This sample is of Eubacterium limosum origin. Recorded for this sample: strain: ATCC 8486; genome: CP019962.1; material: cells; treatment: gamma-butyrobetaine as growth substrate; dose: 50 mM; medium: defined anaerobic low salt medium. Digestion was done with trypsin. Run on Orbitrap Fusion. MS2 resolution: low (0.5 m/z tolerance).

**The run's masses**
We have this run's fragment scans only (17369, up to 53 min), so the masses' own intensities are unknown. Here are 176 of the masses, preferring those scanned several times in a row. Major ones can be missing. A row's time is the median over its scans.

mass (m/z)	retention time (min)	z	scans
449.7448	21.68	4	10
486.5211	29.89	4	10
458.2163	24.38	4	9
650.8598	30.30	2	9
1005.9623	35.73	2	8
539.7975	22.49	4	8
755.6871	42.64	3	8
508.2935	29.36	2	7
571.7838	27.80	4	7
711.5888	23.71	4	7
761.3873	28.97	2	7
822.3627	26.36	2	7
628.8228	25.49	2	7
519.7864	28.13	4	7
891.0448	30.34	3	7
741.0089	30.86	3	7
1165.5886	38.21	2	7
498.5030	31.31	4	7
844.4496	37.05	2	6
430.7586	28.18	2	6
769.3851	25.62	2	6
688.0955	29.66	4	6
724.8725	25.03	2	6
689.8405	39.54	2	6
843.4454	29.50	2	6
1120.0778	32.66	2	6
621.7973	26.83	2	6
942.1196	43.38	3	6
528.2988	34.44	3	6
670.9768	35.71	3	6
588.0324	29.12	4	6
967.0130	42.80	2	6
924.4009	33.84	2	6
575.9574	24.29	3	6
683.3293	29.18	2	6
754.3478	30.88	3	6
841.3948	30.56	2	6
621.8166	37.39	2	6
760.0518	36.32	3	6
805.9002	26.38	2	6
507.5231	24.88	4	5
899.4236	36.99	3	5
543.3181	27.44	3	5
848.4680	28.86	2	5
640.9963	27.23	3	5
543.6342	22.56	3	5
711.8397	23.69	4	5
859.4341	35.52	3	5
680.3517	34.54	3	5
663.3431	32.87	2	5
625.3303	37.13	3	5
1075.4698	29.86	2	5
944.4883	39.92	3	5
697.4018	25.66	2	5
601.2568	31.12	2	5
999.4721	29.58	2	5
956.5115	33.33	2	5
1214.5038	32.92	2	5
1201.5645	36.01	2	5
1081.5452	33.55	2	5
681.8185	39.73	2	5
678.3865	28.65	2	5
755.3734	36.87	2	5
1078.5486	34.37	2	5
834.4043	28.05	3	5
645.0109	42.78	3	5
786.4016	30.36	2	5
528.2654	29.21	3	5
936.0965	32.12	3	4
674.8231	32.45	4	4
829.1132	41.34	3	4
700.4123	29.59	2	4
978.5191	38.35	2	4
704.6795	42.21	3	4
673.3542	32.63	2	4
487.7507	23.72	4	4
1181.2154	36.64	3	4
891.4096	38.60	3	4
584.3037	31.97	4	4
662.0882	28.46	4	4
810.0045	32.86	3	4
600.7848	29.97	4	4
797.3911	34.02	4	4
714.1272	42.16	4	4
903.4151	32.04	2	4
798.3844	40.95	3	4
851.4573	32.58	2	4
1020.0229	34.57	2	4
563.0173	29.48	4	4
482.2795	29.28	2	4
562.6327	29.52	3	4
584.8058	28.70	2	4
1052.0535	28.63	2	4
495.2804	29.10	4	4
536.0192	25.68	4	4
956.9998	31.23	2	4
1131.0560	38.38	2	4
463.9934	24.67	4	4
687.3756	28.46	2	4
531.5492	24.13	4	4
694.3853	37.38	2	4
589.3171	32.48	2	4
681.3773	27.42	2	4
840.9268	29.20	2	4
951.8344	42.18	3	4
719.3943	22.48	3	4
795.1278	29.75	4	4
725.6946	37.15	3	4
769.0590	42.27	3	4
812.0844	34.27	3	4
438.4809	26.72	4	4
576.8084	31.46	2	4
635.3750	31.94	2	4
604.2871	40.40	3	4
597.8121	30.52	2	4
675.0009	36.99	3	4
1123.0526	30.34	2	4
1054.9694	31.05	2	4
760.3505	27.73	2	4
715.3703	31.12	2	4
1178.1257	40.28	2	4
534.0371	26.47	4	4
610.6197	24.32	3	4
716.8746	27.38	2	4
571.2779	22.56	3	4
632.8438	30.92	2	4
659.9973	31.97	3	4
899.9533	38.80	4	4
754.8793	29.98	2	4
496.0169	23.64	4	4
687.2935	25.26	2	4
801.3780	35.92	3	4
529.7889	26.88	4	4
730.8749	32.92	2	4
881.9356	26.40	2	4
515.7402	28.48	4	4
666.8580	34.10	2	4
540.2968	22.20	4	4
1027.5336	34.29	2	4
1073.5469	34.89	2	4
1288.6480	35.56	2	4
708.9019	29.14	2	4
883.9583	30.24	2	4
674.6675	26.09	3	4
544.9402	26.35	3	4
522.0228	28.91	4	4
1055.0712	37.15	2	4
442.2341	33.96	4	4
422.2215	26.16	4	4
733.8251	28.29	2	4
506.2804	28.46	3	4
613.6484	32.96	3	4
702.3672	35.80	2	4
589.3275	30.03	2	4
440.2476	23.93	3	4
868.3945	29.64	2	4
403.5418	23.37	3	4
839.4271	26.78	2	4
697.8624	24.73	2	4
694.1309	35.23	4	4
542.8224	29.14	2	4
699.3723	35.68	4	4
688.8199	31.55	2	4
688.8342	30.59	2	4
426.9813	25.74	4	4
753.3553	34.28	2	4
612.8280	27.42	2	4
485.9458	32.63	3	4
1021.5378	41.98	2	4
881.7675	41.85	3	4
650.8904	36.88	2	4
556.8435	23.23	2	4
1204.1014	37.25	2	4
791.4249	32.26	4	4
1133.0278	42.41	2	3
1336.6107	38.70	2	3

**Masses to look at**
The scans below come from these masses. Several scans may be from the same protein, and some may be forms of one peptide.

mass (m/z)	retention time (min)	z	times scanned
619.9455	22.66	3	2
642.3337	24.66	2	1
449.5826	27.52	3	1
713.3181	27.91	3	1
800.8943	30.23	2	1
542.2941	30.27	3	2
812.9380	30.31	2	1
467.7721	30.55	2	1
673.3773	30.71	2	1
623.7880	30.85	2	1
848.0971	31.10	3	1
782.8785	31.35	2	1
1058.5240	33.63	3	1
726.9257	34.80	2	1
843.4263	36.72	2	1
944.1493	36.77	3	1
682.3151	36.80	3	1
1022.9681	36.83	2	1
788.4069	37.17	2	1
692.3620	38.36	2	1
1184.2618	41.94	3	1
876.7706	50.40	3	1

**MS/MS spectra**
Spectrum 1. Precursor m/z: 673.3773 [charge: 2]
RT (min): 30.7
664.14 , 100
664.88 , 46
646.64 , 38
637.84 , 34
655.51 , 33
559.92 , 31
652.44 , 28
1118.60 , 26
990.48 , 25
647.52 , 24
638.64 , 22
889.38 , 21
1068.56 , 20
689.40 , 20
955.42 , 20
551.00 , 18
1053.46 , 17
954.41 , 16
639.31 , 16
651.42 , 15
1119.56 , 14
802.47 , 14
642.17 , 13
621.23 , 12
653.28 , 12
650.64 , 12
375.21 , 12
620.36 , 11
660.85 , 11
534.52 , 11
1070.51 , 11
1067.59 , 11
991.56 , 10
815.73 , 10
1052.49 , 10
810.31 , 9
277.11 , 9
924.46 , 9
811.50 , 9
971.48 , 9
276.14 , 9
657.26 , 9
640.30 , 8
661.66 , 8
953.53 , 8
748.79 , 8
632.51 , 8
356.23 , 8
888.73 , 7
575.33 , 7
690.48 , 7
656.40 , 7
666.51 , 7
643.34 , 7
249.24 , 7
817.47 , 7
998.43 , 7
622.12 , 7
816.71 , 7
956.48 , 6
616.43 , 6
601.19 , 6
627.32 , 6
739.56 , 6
Proposed peptide: NIQTSINSLVTR, 0.99
From: Bifunctional folate synthesis protein (B2M23_09820, A0AAC9W388)
Peak labels:
* 276.14 = y2
* 375.21 = y3
* 575.33 = y5
* 689.40 = y6
* 802.47 = y7
* 889.38 = y8
* 990.48 = y9
* 1118.60 = y10
* 559.92 = y10 2+
* 616.43 = y11 2+
* 356.23 = b3
* 657.26 = b6
* 971.48 = b9
* 1070.51 = b10
* 639.31 = b6-H2O
* 953.53 = b9-H2O
* 954.41 = b9-NH3
* 1052.49 = b10-H2O
* 1053.46 = b10-NH3
* 664.14 = p-H2O 2+
* 690.48 = y6 iso1
* 991.56 = y9 iso1
* 1119.56 = y10 iso1

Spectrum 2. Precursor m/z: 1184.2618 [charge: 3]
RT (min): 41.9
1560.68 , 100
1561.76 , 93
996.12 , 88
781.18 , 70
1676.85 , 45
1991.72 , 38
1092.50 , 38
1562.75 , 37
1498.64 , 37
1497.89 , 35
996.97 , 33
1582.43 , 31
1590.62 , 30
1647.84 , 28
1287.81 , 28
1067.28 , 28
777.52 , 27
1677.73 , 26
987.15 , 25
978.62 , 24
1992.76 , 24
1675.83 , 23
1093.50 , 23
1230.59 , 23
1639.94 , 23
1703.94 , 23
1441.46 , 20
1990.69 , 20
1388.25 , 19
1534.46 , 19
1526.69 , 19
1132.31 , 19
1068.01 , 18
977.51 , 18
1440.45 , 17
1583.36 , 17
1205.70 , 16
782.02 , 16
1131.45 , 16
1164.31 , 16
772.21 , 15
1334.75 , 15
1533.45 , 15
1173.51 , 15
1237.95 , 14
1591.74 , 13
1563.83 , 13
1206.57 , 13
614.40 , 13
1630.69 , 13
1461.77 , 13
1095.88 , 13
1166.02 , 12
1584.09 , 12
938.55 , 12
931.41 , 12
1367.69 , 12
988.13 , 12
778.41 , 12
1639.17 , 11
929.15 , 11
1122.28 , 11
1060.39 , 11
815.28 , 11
Proposed peptide: GSLNNADFEEVLEKTDLDPEEIDSIYLLLQK, 0.99
From: RNA polymerase sigma factor SigA (sigA, A0A6N3GWE8)
Peak labels:
* 614.40 = y5
* 777.52 = y6
* 977.51 = y8
* 1092.50 = y9
* 1205.70 = y10
* 1334.75 = y11
* 1560.68 = y13
* 781.18 = y13 2+
* 1675.83 = y14
* 1067.28 = y18 2+
* 1131.45 = y19 2+
* 1237.95 = y21 2+
* 1440.45 = y24 2+
* 1497.89 = y25 2+
* 1533.45 = y26 2+
* 1590.62 = y27 2+
* 1703.94 = y29 2+
* 1647.84 = b15
* 938.55 = b17 2+
* 1990.69 = b18
* 996.12 = b18 2+
* 1173.51 = b21 2+
* 1287.81 = b23 2+
* 1582.43 = b28 2+
* 931.41 = b9-NH3
* 1060.39 = b10-NH3
* 987.15 = b18-H2O 2+
* 778.41 = y6 iso1
* 1093.50 = y9 iso1
* 1206.57 = y10 iso1
* 1561.76 = y13 iso1

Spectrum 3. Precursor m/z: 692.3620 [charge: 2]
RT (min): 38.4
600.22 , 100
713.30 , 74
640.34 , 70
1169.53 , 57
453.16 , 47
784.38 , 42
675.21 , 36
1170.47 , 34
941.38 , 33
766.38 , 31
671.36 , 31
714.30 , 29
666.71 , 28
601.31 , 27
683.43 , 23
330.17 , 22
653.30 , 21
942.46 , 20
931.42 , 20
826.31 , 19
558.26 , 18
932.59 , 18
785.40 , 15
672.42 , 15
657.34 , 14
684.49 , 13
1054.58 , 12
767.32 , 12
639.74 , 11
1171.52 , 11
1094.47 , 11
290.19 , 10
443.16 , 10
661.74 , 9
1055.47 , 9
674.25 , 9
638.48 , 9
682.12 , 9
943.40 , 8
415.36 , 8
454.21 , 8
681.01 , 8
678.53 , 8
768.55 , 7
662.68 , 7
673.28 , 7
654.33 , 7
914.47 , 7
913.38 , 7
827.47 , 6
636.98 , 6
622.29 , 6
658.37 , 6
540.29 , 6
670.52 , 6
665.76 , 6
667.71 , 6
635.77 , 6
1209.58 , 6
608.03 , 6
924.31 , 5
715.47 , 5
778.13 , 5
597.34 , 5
Proposed peptide: TLDLDILFYDR, 0.99
From: Bifunctional folate synthesis protein (B2M23_09820, A0AAC9W388)
Peak labels:
* 290.19 = y2
* 453.16 = y3
* 600.22 = y4
* 713.30 = y5
* 826.31 = y6
* 941.38 = y7
* 1054.58 = y8
* 1169.53 = y9
* 330.17 = b3
* 443.16 = b4
* 558.26 = b5
* 671.36 = b6
* 784.38 = b7
* 931.42 = b8
* 1094.47 = b9
* 1209.58 = b10
* 924.31 = y7-NH3
* 540.29 = b5-H2O
* 653.30 = b6-H2O
* 766.38 = b7-H2O
* 913.38 = b8-H2O
* 914.47 = b8-NH3
* 683.43 = p-H2O 2+
* 454.21 = y3 iso1
* 601.31 = y4 iso1
* 672.42 = b6 iso1
* 714.30 = y5 iso1
* 767.32 = b7-H2O iso1
* 785.40 = b7 iso1
* 827.47 = y6 iso1
* 942.46 = y7 iso1
* 1055.47 = y8 iso1
* 1170.47 = y9 iso1

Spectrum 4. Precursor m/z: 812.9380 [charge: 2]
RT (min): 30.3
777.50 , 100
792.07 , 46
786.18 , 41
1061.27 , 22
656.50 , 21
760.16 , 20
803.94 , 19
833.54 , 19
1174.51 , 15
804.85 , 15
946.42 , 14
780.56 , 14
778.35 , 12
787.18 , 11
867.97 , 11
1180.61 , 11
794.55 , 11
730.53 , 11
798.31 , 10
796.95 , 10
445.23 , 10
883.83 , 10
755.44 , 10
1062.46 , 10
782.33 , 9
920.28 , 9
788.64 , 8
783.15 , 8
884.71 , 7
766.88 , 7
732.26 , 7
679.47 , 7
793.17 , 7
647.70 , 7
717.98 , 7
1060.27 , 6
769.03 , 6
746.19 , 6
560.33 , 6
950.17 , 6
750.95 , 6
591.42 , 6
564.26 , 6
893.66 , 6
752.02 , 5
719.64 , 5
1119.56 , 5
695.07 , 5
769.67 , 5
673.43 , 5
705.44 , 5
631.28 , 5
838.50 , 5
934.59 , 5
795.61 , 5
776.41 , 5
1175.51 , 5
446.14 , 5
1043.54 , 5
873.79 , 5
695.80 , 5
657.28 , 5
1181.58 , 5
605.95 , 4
Proposed peptide: LSLHLDLTTADGNVR, 0.99
From: LPXTG-motif cell wall anchor domain-containing protein (B2M23_09170, A0AAC9QU48)
Peak labels:
* 445.23 = y4
* 560.33 = y5
* 631.28 = y6
* 732.26 = y7
* 833.54 = y8
* 946.42 = y9
* 1061.27 = y10
* 1174.51 = y11
* 656.50 = y12 2+
* 564.26 = b5
* 679.47 = b6
* 792.07 = b7
* 1180.61 = b11
* 1043.54 = y10-H2O
* 803.94 = p-H2O 2+
* 793.17 = b7 iso1
* 1062.46 = y10 iso1
* 1175.51 = y11 iso1
* 1181.58 = b11 iso1

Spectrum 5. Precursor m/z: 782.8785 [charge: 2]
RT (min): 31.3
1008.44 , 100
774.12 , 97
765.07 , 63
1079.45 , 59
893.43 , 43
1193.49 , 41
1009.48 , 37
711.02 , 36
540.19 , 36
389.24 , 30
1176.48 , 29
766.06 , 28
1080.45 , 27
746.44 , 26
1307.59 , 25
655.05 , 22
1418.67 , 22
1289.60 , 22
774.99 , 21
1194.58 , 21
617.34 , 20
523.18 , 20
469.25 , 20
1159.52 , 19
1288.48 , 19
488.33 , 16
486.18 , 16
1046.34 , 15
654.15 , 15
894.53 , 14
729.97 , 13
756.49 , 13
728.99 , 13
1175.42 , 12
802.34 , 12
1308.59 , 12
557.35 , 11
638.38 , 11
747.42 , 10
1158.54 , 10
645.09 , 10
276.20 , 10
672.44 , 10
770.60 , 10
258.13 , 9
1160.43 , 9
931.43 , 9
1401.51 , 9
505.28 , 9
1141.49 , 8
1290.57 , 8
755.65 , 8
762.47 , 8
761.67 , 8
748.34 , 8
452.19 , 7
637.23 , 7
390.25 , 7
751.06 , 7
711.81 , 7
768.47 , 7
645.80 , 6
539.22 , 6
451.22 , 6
Proposed peptide: GSLNNADFEEVLEK, 0.99
From: RNA polymerase sigma factor SigA (sigA, A0A6N3GWE8)
Peak labels:
* 276.20 = y2
* 389.24 = y3
* 488.33 = y4
* 617.34 = y5
* 746.44 = y6
* 893.43 = y7
* 1008.44 = y8
* 1079.45 = y9
* 1193.49 = y10
* 1307.59 = y11
* 711.02 = y12 2+
* 258.13 = b3
* 486.18 = b5
* 557.35 = b6
* 1176.48 = b11
* 1289.60 = b12
* 1418.67 = b13
* 469.25 = b5-NH3
* 539.22 = b6-H2O
* 802.34 = b8-NH3
* 931.43 = b9-NH3
* 1158.54 = b11-H2O
* 1159.52 = b11-NH3
* 1401.51 = b13-NH3
* 540.19 = b6-NH3 or y9 2+
* 774.12 = p-H2O 2+
* 390.25 = y3 iso1
* 747.42 = y6 iso1
* 894.53 = y7 iso1
* 1009.48 = y8 iso1
* 1080.45 = y9 iso1
* 1160.43 = b11-NH3 iso1
* 1194.58 = y10 iso1
* 1308.59 = y11 iso1

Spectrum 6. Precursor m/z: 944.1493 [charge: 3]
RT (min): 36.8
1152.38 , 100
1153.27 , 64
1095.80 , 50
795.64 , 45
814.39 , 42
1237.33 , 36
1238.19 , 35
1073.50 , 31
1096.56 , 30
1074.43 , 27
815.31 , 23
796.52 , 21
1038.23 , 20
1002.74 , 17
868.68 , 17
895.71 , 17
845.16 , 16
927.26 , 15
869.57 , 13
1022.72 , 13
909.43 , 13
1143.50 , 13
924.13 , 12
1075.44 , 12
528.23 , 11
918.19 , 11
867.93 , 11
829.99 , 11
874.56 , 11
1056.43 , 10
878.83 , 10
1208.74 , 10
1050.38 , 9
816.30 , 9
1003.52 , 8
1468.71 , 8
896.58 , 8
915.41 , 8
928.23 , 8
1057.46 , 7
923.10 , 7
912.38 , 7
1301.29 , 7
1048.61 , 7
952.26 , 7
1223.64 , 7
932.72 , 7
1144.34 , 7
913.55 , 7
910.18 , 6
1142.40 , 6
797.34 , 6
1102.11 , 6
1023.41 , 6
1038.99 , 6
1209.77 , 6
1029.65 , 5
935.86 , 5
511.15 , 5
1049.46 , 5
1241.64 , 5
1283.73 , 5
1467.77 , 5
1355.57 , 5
Proposed peptide: NDQGIIDATLTVPGDLENKYQEALGR, 0.90
From: LPXTG-motif cell wall anchor domain-containing protein (B2M23_09170, A0AAC9QU48)
Peak labels:
* 795.64 = y14 2+
* 845.16 = y15 2+
* 895.71 = y16 2+
* 952.26 = y17 2+
* 1002.74 = y18 2+
* 1038.23 = y19 2+
* 1095.80 = y20 2+
* 1152.38 = y21 2+
* 1208.74 = y22 2+
* 1237.33 = y23 2+
* 1301.29 = y24 2+
* 528.23 = b5
* 1142.40 = b11
* 1241.64 = b12
* 511.15 = b5-NH3
* 1223.64 = b12-H2O
* 867.93 = y24 3+ or b17-H2O 2+

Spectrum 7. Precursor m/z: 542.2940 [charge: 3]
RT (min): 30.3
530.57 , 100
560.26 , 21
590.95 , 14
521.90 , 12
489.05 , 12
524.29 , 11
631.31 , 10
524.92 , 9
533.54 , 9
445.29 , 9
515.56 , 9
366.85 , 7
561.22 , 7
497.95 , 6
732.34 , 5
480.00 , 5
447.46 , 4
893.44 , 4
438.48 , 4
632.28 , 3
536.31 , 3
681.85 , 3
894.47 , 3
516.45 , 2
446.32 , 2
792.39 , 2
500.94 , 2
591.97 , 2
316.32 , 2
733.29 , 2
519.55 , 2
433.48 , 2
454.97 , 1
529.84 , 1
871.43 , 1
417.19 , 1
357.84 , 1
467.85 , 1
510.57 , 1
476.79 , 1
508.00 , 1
The same neutral mass as scan 4, at another charge and at about the same time. Recurring here: that scan's b7, y4, y5, y6 and y7.
Proposed peptide: LSLHLDLTTADGNVR, 0.90
From: LPXTG-motif cell wall anchor domain-containing protein (B2M23_09170, A0AAC9QU48)
Peak labels:
* 445.29 = y4
* 560.26 = y5
* 631.31 = y6
* 732.34 = y7
* 366.85 = y7 2+
* 792.39 = b7
* 893.44 = b8
* 447.46 = b8 2+
* 497.95 = b9 2+
* 533.54 = b10 2+
* 590.95 = b11 2+
* 489.05 = b9-H2O 2+
* 524.29 = b10-H2O 2+
* 446.32 = y4 iso1
* 561.22 = y5 iso1
* 632.28 = y6 iso1
* 733.29 = y7 iso1
* 894.47 = b8 iso1

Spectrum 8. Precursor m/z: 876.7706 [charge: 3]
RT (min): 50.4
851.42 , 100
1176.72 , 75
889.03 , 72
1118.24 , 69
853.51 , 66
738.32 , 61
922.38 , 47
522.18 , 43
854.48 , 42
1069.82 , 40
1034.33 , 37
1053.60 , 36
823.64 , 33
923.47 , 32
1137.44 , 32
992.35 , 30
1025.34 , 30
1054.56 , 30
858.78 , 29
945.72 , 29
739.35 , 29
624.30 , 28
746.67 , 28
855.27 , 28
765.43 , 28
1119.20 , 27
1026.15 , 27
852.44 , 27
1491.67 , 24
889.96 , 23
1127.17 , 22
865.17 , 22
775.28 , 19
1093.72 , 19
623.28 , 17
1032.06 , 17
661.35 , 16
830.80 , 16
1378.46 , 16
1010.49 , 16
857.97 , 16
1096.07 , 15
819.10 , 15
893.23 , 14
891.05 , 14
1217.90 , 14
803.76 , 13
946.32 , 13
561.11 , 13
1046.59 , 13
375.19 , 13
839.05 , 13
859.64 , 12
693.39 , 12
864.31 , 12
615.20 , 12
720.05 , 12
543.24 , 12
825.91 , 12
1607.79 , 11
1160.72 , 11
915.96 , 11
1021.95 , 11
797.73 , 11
Proposed peptide: no peptide assigned

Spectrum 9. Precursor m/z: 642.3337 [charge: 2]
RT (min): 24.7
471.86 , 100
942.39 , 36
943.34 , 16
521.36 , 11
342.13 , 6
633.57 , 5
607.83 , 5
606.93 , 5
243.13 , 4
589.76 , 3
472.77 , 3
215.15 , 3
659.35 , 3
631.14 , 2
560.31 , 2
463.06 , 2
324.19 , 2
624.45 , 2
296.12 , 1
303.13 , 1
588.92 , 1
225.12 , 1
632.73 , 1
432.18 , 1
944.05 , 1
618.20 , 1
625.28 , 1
Proposed peptide: ELVPGEVQEQR, 0.99
From: LPXTG-motif cell wall anchor domain-containing protein (B2M23_09170, A0AAC9QU48)
Peak labels:
* 303.13 = y2
* 432.18 = y3
* 560.31 = y4
* 659.35 = y5
* 942.39 = y8
* 471.86 = y8 2+
* 521.36 = y9 2+
* 243.13 = b2
* 342.13 = b3
* 225.12 = b2-H2O
* 324.19 = b3-H2O
* 215.15 = a2
* 943.34 = y8 iso1

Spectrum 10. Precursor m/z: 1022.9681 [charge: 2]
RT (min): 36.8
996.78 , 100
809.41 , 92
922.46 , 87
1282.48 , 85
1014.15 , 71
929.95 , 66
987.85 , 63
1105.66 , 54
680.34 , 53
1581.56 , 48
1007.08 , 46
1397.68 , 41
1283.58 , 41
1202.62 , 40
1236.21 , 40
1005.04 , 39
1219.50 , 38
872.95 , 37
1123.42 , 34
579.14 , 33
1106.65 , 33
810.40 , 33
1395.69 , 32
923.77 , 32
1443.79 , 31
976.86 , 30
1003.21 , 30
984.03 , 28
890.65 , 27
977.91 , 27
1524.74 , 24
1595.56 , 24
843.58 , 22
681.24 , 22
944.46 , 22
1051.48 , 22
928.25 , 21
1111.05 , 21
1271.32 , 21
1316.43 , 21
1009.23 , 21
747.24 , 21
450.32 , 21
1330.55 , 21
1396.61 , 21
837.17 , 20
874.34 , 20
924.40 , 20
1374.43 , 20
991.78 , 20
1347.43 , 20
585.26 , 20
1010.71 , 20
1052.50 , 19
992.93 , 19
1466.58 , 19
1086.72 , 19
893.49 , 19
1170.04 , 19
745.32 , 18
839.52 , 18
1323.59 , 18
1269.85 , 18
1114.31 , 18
Proposed peptide: SVNYGELC(+57.02)AEIETEFQR, 0.99
From: Bifunctional folate synthesis protein (B2M23_09820, A0AAC9W388)
Peak labels:
* 450.32 = y3
* 579.14 = y4
* 680.34 = y5
* 809.41 = y6
* 922.46 = y7
* 1051.48 = y8
* 1282.48 = y10
* 1395.69 = y11
* 1524.74 = y12
* 1581.56 = y13
* 872.95 = y14 2+
* 929.95 = y15 2+
* 1123.42 = b10
* 1466.58 = b13
* 1595.56 = b14
* 745.32 = b7-H2O
* 1347.43 = b12-H2O
* 1014.15 = p-H2O 2+
* 681.24 = y5 iso1
* 810.40 = y6 iso1
* 1283.58 = y10 iso1
* 1396.61 = y11 iso1

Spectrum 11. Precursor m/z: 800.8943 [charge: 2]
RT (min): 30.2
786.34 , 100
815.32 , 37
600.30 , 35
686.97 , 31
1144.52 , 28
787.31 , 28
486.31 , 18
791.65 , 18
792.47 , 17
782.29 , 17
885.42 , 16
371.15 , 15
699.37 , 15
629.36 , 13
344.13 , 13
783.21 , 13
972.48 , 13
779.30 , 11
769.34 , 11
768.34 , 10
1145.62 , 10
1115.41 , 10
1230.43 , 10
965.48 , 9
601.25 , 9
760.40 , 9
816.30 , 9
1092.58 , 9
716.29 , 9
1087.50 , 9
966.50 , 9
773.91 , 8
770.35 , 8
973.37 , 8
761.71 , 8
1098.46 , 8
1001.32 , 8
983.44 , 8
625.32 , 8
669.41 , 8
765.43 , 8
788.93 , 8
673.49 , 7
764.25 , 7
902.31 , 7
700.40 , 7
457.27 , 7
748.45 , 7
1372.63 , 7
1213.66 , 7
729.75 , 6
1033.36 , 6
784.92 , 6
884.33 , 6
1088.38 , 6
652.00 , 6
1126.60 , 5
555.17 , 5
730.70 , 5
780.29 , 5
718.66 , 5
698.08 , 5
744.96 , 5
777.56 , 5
Proposed peptide: DIDLGDSVSVNDPVR, 0.99
From: RNA polymerase sigma factor SigA (sigA, A0A6N3GWE8)
Peak labels:
* 371.15 = y3
* 486.31 = y4
* 600.30 = y5
* 699.37 = y6
* 786.34 = y7
* 885.42 = y8
* 972.48 = y9
* 1087.50 = y10
* 1144.52 = y11
* 1372.63 = y13
* 686.97 = y13 2+
* 344.13 = b3
* 457.27 = b4
* 716.29 = b7
* 815.32 = b8
* 902.31 = b9
* 1001.32 = b10
* 1115.41 = b11
* 1230.43 = b12
* 768.34 = y7-H2O
* 769.34 = y7-NH3
* 1126.60 = y11-H2O
* 884.33 = b9-H2O
* 983.44 = b10-H2O
* 1098.46 = b11-NH3
* 629.36 = b6 or y12 2+
* 700.40 = y6 iso1
* 787.31 = y7 iso1
* 816.30 = b8 iso1
* 973.37 = y9 iso1
* 1088.38 = y10 iso1
* 1145.62 = y11 iso1

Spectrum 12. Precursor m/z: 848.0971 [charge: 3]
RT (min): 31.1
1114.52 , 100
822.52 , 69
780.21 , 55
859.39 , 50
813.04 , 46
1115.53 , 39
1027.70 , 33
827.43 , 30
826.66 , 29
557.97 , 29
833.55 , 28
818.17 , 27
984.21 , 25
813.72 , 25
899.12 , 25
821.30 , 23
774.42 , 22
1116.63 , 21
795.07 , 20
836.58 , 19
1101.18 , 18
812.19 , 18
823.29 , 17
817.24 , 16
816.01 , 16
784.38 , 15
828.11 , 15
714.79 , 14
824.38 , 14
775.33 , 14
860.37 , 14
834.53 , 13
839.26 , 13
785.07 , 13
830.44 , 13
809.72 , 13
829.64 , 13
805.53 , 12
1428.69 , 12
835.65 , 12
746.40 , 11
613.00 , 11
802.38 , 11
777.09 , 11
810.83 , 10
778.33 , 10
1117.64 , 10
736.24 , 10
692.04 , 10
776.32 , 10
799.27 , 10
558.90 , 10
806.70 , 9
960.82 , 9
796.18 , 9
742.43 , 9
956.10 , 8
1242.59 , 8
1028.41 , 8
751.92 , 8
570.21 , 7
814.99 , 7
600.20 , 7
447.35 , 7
Proposed peptide: FGHFSGIIPDGATQPEINTLHYK, 0.65; FGHFSGIIPDGATQPEINTIHYK, 0.30
The I/L forms fit the peaks equally well.
From: Enoyl reductase (ER) domain-containing protein (B2M23_15330, A0AAC9QWA1)
Peak labels for the first candidate:
* 447.35 = y3
* 1114.52 = y9
* 557.97 = y9 2+
* 1242.59 = y10
* 736.24 = y13 2+
* 899.12 = y16 2+
* 984.21 = y18 2+
* 1027.70 = y19 2+
* 1101.18 = y20 2+
* 780.21 = y21 3+
* 746.40 = b7
* 859.39 = b8
* 600.20 = b12 2+
* 1428.69 = b14
* 714.79 = b14 2+
* 828.11 = b16 2+
* 860.37 = b8 iso1
* 1115.53 = y9 iso1

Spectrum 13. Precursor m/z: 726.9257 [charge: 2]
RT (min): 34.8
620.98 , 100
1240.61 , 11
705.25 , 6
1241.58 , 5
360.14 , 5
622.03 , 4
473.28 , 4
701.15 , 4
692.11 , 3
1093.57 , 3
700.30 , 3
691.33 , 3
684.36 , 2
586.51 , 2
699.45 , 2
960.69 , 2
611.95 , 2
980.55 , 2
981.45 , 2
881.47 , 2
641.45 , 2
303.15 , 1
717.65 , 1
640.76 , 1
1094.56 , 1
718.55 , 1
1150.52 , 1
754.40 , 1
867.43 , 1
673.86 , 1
Proposed peptide: LVPDDTLLIIGAGR, 0.99
From: Enoyl reductase (ER) domain-containing protein (B2M23_15330, A0AAC9QWA1)
Peak labels:
* 303.15 = y3
* 360.14 = y4
* 473.28 = y5
* 586.51 = y6
* 699.45 = y7
* 1240.61 = y12
* 620.98 = y12 2+
* 754.40 = b7
* 867.43 = b8
* 980.55 = b9
* 1093.57 = b10
* 611.95 = y12-H2O 2+
* 1094.56 = b10 iso1
* 1241.58 = y12 iso1

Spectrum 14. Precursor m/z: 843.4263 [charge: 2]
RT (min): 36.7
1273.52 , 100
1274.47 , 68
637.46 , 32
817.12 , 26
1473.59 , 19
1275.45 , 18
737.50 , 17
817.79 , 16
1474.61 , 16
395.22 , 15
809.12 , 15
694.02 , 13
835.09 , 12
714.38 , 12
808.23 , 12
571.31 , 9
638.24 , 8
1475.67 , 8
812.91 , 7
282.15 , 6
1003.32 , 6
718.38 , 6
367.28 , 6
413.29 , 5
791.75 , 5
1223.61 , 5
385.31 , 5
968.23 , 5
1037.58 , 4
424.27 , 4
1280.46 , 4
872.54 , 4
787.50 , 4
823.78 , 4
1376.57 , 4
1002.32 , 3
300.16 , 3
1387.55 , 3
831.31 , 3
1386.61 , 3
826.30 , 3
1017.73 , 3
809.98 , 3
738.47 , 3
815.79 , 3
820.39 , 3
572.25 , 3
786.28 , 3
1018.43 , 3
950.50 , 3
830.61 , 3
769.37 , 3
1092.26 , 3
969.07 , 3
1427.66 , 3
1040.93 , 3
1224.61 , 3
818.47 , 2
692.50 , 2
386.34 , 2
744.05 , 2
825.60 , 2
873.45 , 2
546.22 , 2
Proposed peptide: IVSLPDDDLFFNYK, 0.99
From: LPXTG-motif cell wall anchor domain-containing protein (B2M23_09170, A0AAC9QU48)
Peak labels:
* 424.27 = y3
* 571.31 = y4
* 718.38 = y5
* 831.31 = y6
* 1273.52 = y10
* 637.46 = y10 2+
* 1386.61 = y11
* 694.02 = y11 2+
* 1473.59 = y12
* 737.50 = y12 2+
* 300.16 = b3
* 413.29 = b4
* 1376.57 = b12
* 282.15 = b3-H2O
* 395.22 = b4-H2O
* 950.50 = b9-H2O
* 385.31 = a4
* 572.25 = y4 iso1
* 1274.47 = y10 iso1
* 1387.55 = y11 iso1
* 1474.61 = y12 iso1

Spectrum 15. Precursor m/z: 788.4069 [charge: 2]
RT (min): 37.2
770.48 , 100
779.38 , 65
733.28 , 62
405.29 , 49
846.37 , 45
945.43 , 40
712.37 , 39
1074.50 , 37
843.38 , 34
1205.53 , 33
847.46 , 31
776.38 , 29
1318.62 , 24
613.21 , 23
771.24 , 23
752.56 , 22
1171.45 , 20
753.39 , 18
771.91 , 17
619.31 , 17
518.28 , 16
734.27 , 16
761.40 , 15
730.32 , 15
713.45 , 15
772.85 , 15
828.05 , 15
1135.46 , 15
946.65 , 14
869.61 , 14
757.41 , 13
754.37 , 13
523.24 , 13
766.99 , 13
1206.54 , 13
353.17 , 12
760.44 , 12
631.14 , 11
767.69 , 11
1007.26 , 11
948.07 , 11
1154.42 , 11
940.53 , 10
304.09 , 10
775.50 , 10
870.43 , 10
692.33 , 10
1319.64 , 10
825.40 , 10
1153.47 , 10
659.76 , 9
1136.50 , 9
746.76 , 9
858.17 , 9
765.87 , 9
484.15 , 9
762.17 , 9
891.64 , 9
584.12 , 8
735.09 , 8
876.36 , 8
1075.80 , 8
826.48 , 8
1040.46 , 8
Proposed peptide: EQLMEVLNTLTER, 0.99
From: RNA polymerase sigma factor SigA (sigA, A0A6N3GWE8)
Peak labels:
* 304.09 = y2
* 405.29 = y3
* 518.28 = y4
* 619.31 = y5
* 733.28 = y6
* 846.37 = y7
* 945.43 = y8
* 1074.50 = y9
* 1205.53 = y10
* 1318.62 = y11
* 659.76 = y11 2+
* 631.14 = b5
* 730.32 = b6
* 843.38 = b7
* 1171.45 = b10
* 353.17 = b3-H2O
* 484.15 = b4-H2O
* 613.21 = b5-H2O
* 825.40 = b7-H2O
* 1040.46 = b9-H2O
* 1153.47 = b10-H2O
* 1154.42 = b10-NH3
* 779.38 = p-H2O 2+
* 734.27 = y6 iso1
* 847.46 = y7 iso1
* 1206.54 = y10 iso1
* 1319.64 = y11 iso1

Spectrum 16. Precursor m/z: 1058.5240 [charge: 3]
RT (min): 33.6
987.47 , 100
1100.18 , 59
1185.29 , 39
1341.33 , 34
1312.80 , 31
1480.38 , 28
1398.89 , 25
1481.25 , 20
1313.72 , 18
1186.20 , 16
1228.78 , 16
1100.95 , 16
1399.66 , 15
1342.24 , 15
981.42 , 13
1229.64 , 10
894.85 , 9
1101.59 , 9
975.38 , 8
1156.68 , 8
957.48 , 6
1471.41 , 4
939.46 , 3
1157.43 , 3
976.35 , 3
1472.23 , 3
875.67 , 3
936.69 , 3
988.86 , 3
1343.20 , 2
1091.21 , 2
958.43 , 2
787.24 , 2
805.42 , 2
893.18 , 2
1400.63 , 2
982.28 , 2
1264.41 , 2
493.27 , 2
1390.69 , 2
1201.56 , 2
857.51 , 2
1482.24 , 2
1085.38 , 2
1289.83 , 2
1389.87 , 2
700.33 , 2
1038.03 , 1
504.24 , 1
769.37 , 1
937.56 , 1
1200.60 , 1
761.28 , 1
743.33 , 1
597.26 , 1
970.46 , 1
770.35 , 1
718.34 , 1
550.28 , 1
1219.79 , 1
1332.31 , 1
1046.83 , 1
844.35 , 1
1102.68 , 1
Proposed peptide: TIYDGPASGLPETSGQGTLKDDIFIGEYTK, 0.99
From: LPXTG-motif cell wall anchor domain-containing protein (B2M23_09170, A0AAC9QU48)
Peak labels:
* 893.18 = y16 2+
* 936.69 = y17 2+
* 1100.18 = y20 2+
* 1156.68 = y21 2+
* 1185.29 = y22 2+
* 1228.78 = y23 2+
* 1312.80 = y25 2+
* 875.67 = y25 3+
* 1341.33 = y26 2+
* 894.85 = y26 3+
* 1398.89 = y27 2+
* 1480.38 = y28 2+
* 805.42 = b8
* 975.38 = b10
* 1091.21 = y20-H2O 2+
* 1471.41 = y28-H2O 2+
* 981.42 = y28-H2O 3+
* 787.24 = b8-H2O
* 957.48 = b10-H2O
* 958.43 = b10-H2O iso1
* 976.35 = b10 iso1

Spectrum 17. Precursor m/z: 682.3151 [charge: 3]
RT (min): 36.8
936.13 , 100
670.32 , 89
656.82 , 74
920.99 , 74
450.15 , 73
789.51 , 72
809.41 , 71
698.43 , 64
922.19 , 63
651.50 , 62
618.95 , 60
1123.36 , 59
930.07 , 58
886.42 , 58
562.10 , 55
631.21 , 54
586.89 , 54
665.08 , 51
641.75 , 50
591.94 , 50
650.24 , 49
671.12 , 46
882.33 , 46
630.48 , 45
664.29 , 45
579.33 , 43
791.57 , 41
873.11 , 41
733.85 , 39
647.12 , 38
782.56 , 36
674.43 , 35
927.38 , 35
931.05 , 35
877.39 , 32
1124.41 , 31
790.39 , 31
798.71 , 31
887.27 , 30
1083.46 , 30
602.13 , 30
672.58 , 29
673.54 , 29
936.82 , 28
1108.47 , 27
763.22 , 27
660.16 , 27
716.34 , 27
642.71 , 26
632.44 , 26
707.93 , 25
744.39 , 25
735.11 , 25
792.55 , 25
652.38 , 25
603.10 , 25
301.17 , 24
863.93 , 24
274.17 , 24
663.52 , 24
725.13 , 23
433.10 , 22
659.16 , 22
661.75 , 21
The same neutral mass as scan 10, at another charge and at about the same time. The peaks in common include that scan's b10, y3, y4, y6, y14 2+ and y15 2+.
Proposed peptide: SVNYGELC(+57.02)AEIETEFQR, 0.99
From: Bifunctional folate synthesis protein (B2M23_09820, A0AAC9W388)
Peak labels:
* 450.15 = y3
* 579.33 = y4
* 809.41 = y6
* 641.75 = y10 2+
* 698.43 = y11 2+
* 791.57 = y13 2+
* 873.11 = y14 2+
* 930.07 = y15 2+
* 301.17 = b3
* 650.24 = b6
* 1123.36 = b10
* 618.95 = b11 2+
* 733.85 = b13 2+
* 936.13 = b16 2+
* 433.10 = y3-NH3
* 863.93 = y14-H2O 2+
* 562.10 = b10 2+ or y9 2+
* 763.22 = b7 or y12 2+
* 1124.41 = b10 iso1

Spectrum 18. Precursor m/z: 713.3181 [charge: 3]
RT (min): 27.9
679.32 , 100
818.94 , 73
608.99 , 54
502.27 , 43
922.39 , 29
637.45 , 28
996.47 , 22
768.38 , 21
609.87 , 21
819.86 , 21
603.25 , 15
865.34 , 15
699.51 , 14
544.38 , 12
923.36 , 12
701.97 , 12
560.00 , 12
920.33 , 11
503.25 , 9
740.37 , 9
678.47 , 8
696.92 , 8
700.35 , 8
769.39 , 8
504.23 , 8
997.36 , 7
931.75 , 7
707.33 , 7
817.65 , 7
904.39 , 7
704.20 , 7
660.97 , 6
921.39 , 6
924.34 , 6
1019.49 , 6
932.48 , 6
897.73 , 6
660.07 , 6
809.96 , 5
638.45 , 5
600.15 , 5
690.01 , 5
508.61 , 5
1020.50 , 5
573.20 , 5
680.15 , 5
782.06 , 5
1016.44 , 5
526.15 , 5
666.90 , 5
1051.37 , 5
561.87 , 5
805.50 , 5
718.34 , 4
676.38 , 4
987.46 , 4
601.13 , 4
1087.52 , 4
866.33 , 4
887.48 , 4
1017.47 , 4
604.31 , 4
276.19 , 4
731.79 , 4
Proposed peptide: MYLHAEAAEAEGFDTPEEK, 0.99
From: LPXTG-motif cell wall anchor domain-containing protein (B2M23_09170, A0AAC9QU48)
Peak labels:
* 276.19 = y2
* 502.27 = y4
* 603.25 = y5
* 718.34 = y6
* 865.34 = y7
* 922.39 = y8
* 1051.37 = y9
* 561.87 = y10 2+
* 887.48 = b8
* 1016.44 = b9
* 1087.52 = b10
* 544.38 = b10 2+
* 608.99 = b11 2+
* 637.45 = b12 2+
* 768.38 = b14 2+
* 818.94 = b15 2+
* 996.47 = b18 2+
* 904.39 = y8-H2O
* 701.97 = b13-H2O 2+
* 503.25 = y4 iso1
* 604.31 = y5 iso1
* 866.33 = y7 iso1
* 923.36 = y8 iso1
* 1017.47 = b9 iso1

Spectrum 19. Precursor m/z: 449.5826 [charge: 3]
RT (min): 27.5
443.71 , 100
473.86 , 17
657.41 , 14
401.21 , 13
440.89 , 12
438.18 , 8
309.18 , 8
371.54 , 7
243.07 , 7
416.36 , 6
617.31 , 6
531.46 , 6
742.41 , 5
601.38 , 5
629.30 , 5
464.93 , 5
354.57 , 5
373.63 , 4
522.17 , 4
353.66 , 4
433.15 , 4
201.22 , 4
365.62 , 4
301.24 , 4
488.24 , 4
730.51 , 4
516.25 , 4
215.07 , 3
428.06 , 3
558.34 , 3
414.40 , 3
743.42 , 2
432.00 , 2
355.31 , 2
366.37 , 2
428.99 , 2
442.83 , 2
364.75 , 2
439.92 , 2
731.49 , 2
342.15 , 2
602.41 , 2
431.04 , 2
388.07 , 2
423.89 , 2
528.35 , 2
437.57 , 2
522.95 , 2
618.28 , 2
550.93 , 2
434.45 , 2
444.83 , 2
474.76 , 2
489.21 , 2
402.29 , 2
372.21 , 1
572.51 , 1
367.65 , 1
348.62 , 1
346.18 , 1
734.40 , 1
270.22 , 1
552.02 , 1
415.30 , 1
Proposed peptide: KVFLLETDPER, 0.99
From: Enoyl reductase (ER) domain-containing protein (B2M23_15330, A0AAC9QWA1)
Peak labels:
* 401.21 = y3
* 516.25 = y4
* 617.31 = y5
* 309.18 = y5 2+
* 373.63 = y6 2+
* 488.24 = b4
* 601.38 = b5
* 730.51 = b6
* 416.36 = b7 2+
* 473.86 = b8 2+
* 443.71 = p-H2O 3+
* 402.29 = y3 iso1
* 489.21 = b4 iso1
* 602.41 = b5 iso1
* 618.28 = y5 iso1
* 731.49 = b6 iso1

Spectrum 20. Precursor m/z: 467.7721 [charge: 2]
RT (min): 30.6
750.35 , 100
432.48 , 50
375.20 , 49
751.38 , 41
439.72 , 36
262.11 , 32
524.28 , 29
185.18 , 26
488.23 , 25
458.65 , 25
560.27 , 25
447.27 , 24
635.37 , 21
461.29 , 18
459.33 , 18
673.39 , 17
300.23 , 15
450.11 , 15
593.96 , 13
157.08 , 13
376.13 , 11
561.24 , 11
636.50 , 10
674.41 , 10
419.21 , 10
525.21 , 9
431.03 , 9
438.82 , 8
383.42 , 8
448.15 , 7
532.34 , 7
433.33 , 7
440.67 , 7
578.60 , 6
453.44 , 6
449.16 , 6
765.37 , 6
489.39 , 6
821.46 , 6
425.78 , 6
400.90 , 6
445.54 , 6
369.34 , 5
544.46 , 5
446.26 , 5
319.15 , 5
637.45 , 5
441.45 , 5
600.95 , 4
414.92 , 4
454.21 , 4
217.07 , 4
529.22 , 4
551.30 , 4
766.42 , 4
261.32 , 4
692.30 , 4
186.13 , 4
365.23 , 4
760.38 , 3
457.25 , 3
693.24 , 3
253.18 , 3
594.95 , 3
Proposed peptide: LADFILSR, 0.99
From: Bifunctional folate synthesis protein (B2M23_09820, A0AAC9W388)
Peak labels:
* 262.11 = y2
* 375.20 = y3
* 488.23 = y4
* 635.37 = y5
* 750.35 = y6
* 821.46 = y7
* 185.18 = b2
* 300.23 = b3
* 447.27 = b4
* 560.27 = b5
* 673.39 = b6
* 760.38 = b7
* 419.21 = a4
* 532.34 = a5
* 157.08 = a2 or y1-H2O
* 458.65 = p-H2O 2+
* 376.13 = y3 iso1
* 448.15 = b4 iso1
* 489.39 = y4 iso1
* 561.24 = b5 iso1
* 636.50 = y5 iso1
* 674.41 = b6 iso1
* 751.38 = y6 iso1

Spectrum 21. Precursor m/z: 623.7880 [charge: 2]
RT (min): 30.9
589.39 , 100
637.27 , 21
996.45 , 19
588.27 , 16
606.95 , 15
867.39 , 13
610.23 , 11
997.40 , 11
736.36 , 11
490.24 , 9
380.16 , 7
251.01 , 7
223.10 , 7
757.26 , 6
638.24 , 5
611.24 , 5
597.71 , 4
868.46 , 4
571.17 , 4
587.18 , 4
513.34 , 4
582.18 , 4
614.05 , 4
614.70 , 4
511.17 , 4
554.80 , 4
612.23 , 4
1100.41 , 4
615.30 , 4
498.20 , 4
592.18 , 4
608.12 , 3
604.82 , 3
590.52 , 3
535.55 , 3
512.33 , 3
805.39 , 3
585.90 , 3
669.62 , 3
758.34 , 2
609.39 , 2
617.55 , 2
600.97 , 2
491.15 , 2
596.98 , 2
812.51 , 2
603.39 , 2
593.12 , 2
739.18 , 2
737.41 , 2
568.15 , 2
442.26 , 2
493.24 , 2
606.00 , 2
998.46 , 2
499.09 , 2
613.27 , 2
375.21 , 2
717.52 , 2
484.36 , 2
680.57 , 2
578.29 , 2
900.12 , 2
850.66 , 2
Proposed peptide: SYEMVFDVEK, 0.99
From: ATP-binding protein (rsbT, A0A6N3F552)
Peak labels:
* 375.21 = y3
* 490.24 = y4
* 637.27 = y5
* 736.36 = y6
* 867.39 = y7
* 996.45 = y8
* 251.01 = b2
* 380.16 = b3
* 511.17 = b4
* 610.23 = b5
* 757.26 = b6
* 1100.41 = b9
* 592.18 = b5-H2O
* 223.10 = a2
* 491.15 = y4 iso1
* 611.24 = b5 iso1
* 638.24 = y5 iso1
* 737.41 = y6 iso1
* 758.34 = b6 iso1
* 868.46 = y7 iso1
* 997.40 = y8 iso1

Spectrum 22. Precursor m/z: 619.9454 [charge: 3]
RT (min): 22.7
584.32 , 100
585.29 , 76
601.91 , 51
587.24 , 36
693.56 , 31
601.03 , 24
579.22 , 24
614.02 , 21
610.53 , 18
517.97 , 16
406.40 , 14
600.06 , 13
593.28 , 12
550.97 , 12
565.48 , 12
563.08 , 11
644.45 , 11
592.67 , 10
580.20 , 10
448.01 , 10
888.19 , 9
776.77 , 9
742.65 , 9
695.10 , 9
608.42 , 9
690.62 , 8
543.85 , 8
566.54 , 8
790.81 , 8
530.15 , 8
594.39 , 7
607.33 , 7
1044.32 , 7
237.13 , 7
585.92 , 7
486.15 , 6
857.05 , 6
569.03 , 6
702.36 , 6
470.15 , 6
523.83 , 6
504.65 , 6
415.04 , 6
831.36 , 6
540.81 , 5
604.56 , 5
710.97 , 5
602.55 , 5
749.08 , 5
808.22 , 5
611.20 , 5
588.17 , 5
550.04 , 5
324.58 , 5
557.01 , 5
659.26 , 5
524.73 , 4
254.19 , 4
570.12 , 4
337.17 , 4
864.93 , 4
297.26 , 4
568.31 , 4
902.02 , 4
Proposed peptide: VHVHPGIAC(+57.02)GEC(+57.02)AYC(+57.02)K, 0.99
From: Enoyl reductase (ER) domain-containing protein (B2M23_15330, A0AAC9QWA1)
Peak labels:
* 470.15 = y3
* 693.56 = y12 2+
* 587.24 = y15 3+
* 237.13 = b2
* 406.40 = b8 2+
* 486.15 = b9 2+
* 579.22 = b11 2+
* 659.26 = b12 2+
* 695.10 = b13 2+
* 776.77 = b14 2+
* 517.97 = b14 3+
* 614.02 = p-H2O 3+

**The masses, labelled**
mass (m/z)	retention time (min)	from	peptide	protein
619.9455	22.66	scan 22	VHVHPGIAC(+57.02)GEC(+57.02)AYC(+57.02)K	Enoyl reductase (ER) domain-containing protein (A0AAC9QWA1)
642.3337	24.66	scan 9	ELVPGEVQEQR	LPXTG-motif cell wall anchor domain-containing protein (A0AAC9QU48)
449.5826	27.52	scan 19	KVFLLETDPER	Enoyl reductase (ER) domain-containing protein (A0AAC9QWA1)
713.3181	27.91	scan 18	MYLHAEAAEAEGFDTPEEK	LPXTG-motif cell wall anchor domain-containing protein (A0AAC9QU48)
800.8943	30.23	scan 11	DIDLGDSVSVNDPVR	sigA
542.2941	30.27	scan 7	LSLHLDLTTADGNVR	LPXTG-motif cell wall anchor domain-containing protein (A0AAC9QU48)
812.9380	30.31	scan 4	LSLHLDLTTADGNVR	LPXTG-motif cell wall anchor domain-containing protein (A0AAC9QU48)
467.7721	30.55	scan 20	LADFILSR	Bifunctional folate synthesis protein (A0AAC9W388)
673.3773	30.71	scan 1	NIQTSINSLVTR	Bifunctional folate synthesis protein (A0AAC9W388)
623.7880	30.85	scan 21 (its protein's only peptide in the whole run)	SYEMVFDVEK	rsbT (rests on one peptide)
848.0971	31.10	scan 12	FGHFSGIIPDGATQPEINTLHYK (I or L uncertain)	Enoyl reductase (ER) domain-containing protein (A0AAC9QWA1)
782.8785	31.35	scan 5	GSLNNADFEEVLEK	sigA
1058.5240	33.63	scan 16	TIYDGPASGLPETSGQGTLKDDIFIGEYTK	LPXTG-motif cell wall anchor domain-containing protein (A0AAC9QU48)
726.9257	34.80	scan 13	LVPDDTLLIIGAGR	Enoyl reductase (ER) domain-containing protein (A0AAC9QWA1)
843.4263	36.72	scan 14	IVSLPDDDLFFNYK	LPXTG-motif cell wall anchor domain-containing protein (A0AAC9QU48)
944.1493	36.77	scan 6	NDQGIIDATLTVPGDLENKYQEALGR	LPXTG-motif cell wall anchor domain-containing protein (A0AAC9QU48)
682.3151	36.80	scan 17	SVNYGELC(+57.02)AEIETEFQR	Bifunctional folate synthesis protein (A0AAC9W388)
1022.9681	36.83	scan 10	SVNYGELC(+57.02)AEIETEFQR	Bifunctional folate synthesis protein (A0AAC9W388)
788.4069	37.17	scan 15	EQLMEVLNTLTER	sigA
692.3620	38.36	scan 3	TLDLDILFYDR	Bifunctional folate synthesis protein (A0AAC9W388)
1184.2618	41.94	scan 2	GSLNNADFEEVLEKTDLDPEEIDSIYLLLQK	sigA
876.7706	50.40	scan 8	unassigned	-

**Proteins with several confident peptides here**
- Scans 1, 3, 10, 17 and 20: 4 peptides of Bifunctional folate synthesis protein (B2M23_09820, A0AAC9W388). These scans cover residues 50-66, 79-86, 136-147 and 211-221 of its 274 residues.
- Scans 2, 5, 11 and 15: 4 peptides of RNA polymerase sigma factor SigA (sigA, A0A6N3GWE8). These scans cover residues 43-73, 113-127 and 325-337 of its 395 residues.
- Scans 4, 6, 7, 9, 14, 16 and 18: 6 peptides of LPXTG-motif cell wall anchor domain-containing protein (B2M23_09170, A0AAC9QU48). These scans cover residues 45-69, 82-100 and 110-180 of its 238 residues.
- Scans 12, 13, 19 and 22: 4 peptides of Enoyl reductase (ER) domain-containing protein (B2M23_15330, A0AAC9QWA1). These scans cover residues 81-96, 164-177, 193-203 and 261-283 of its 345 residues.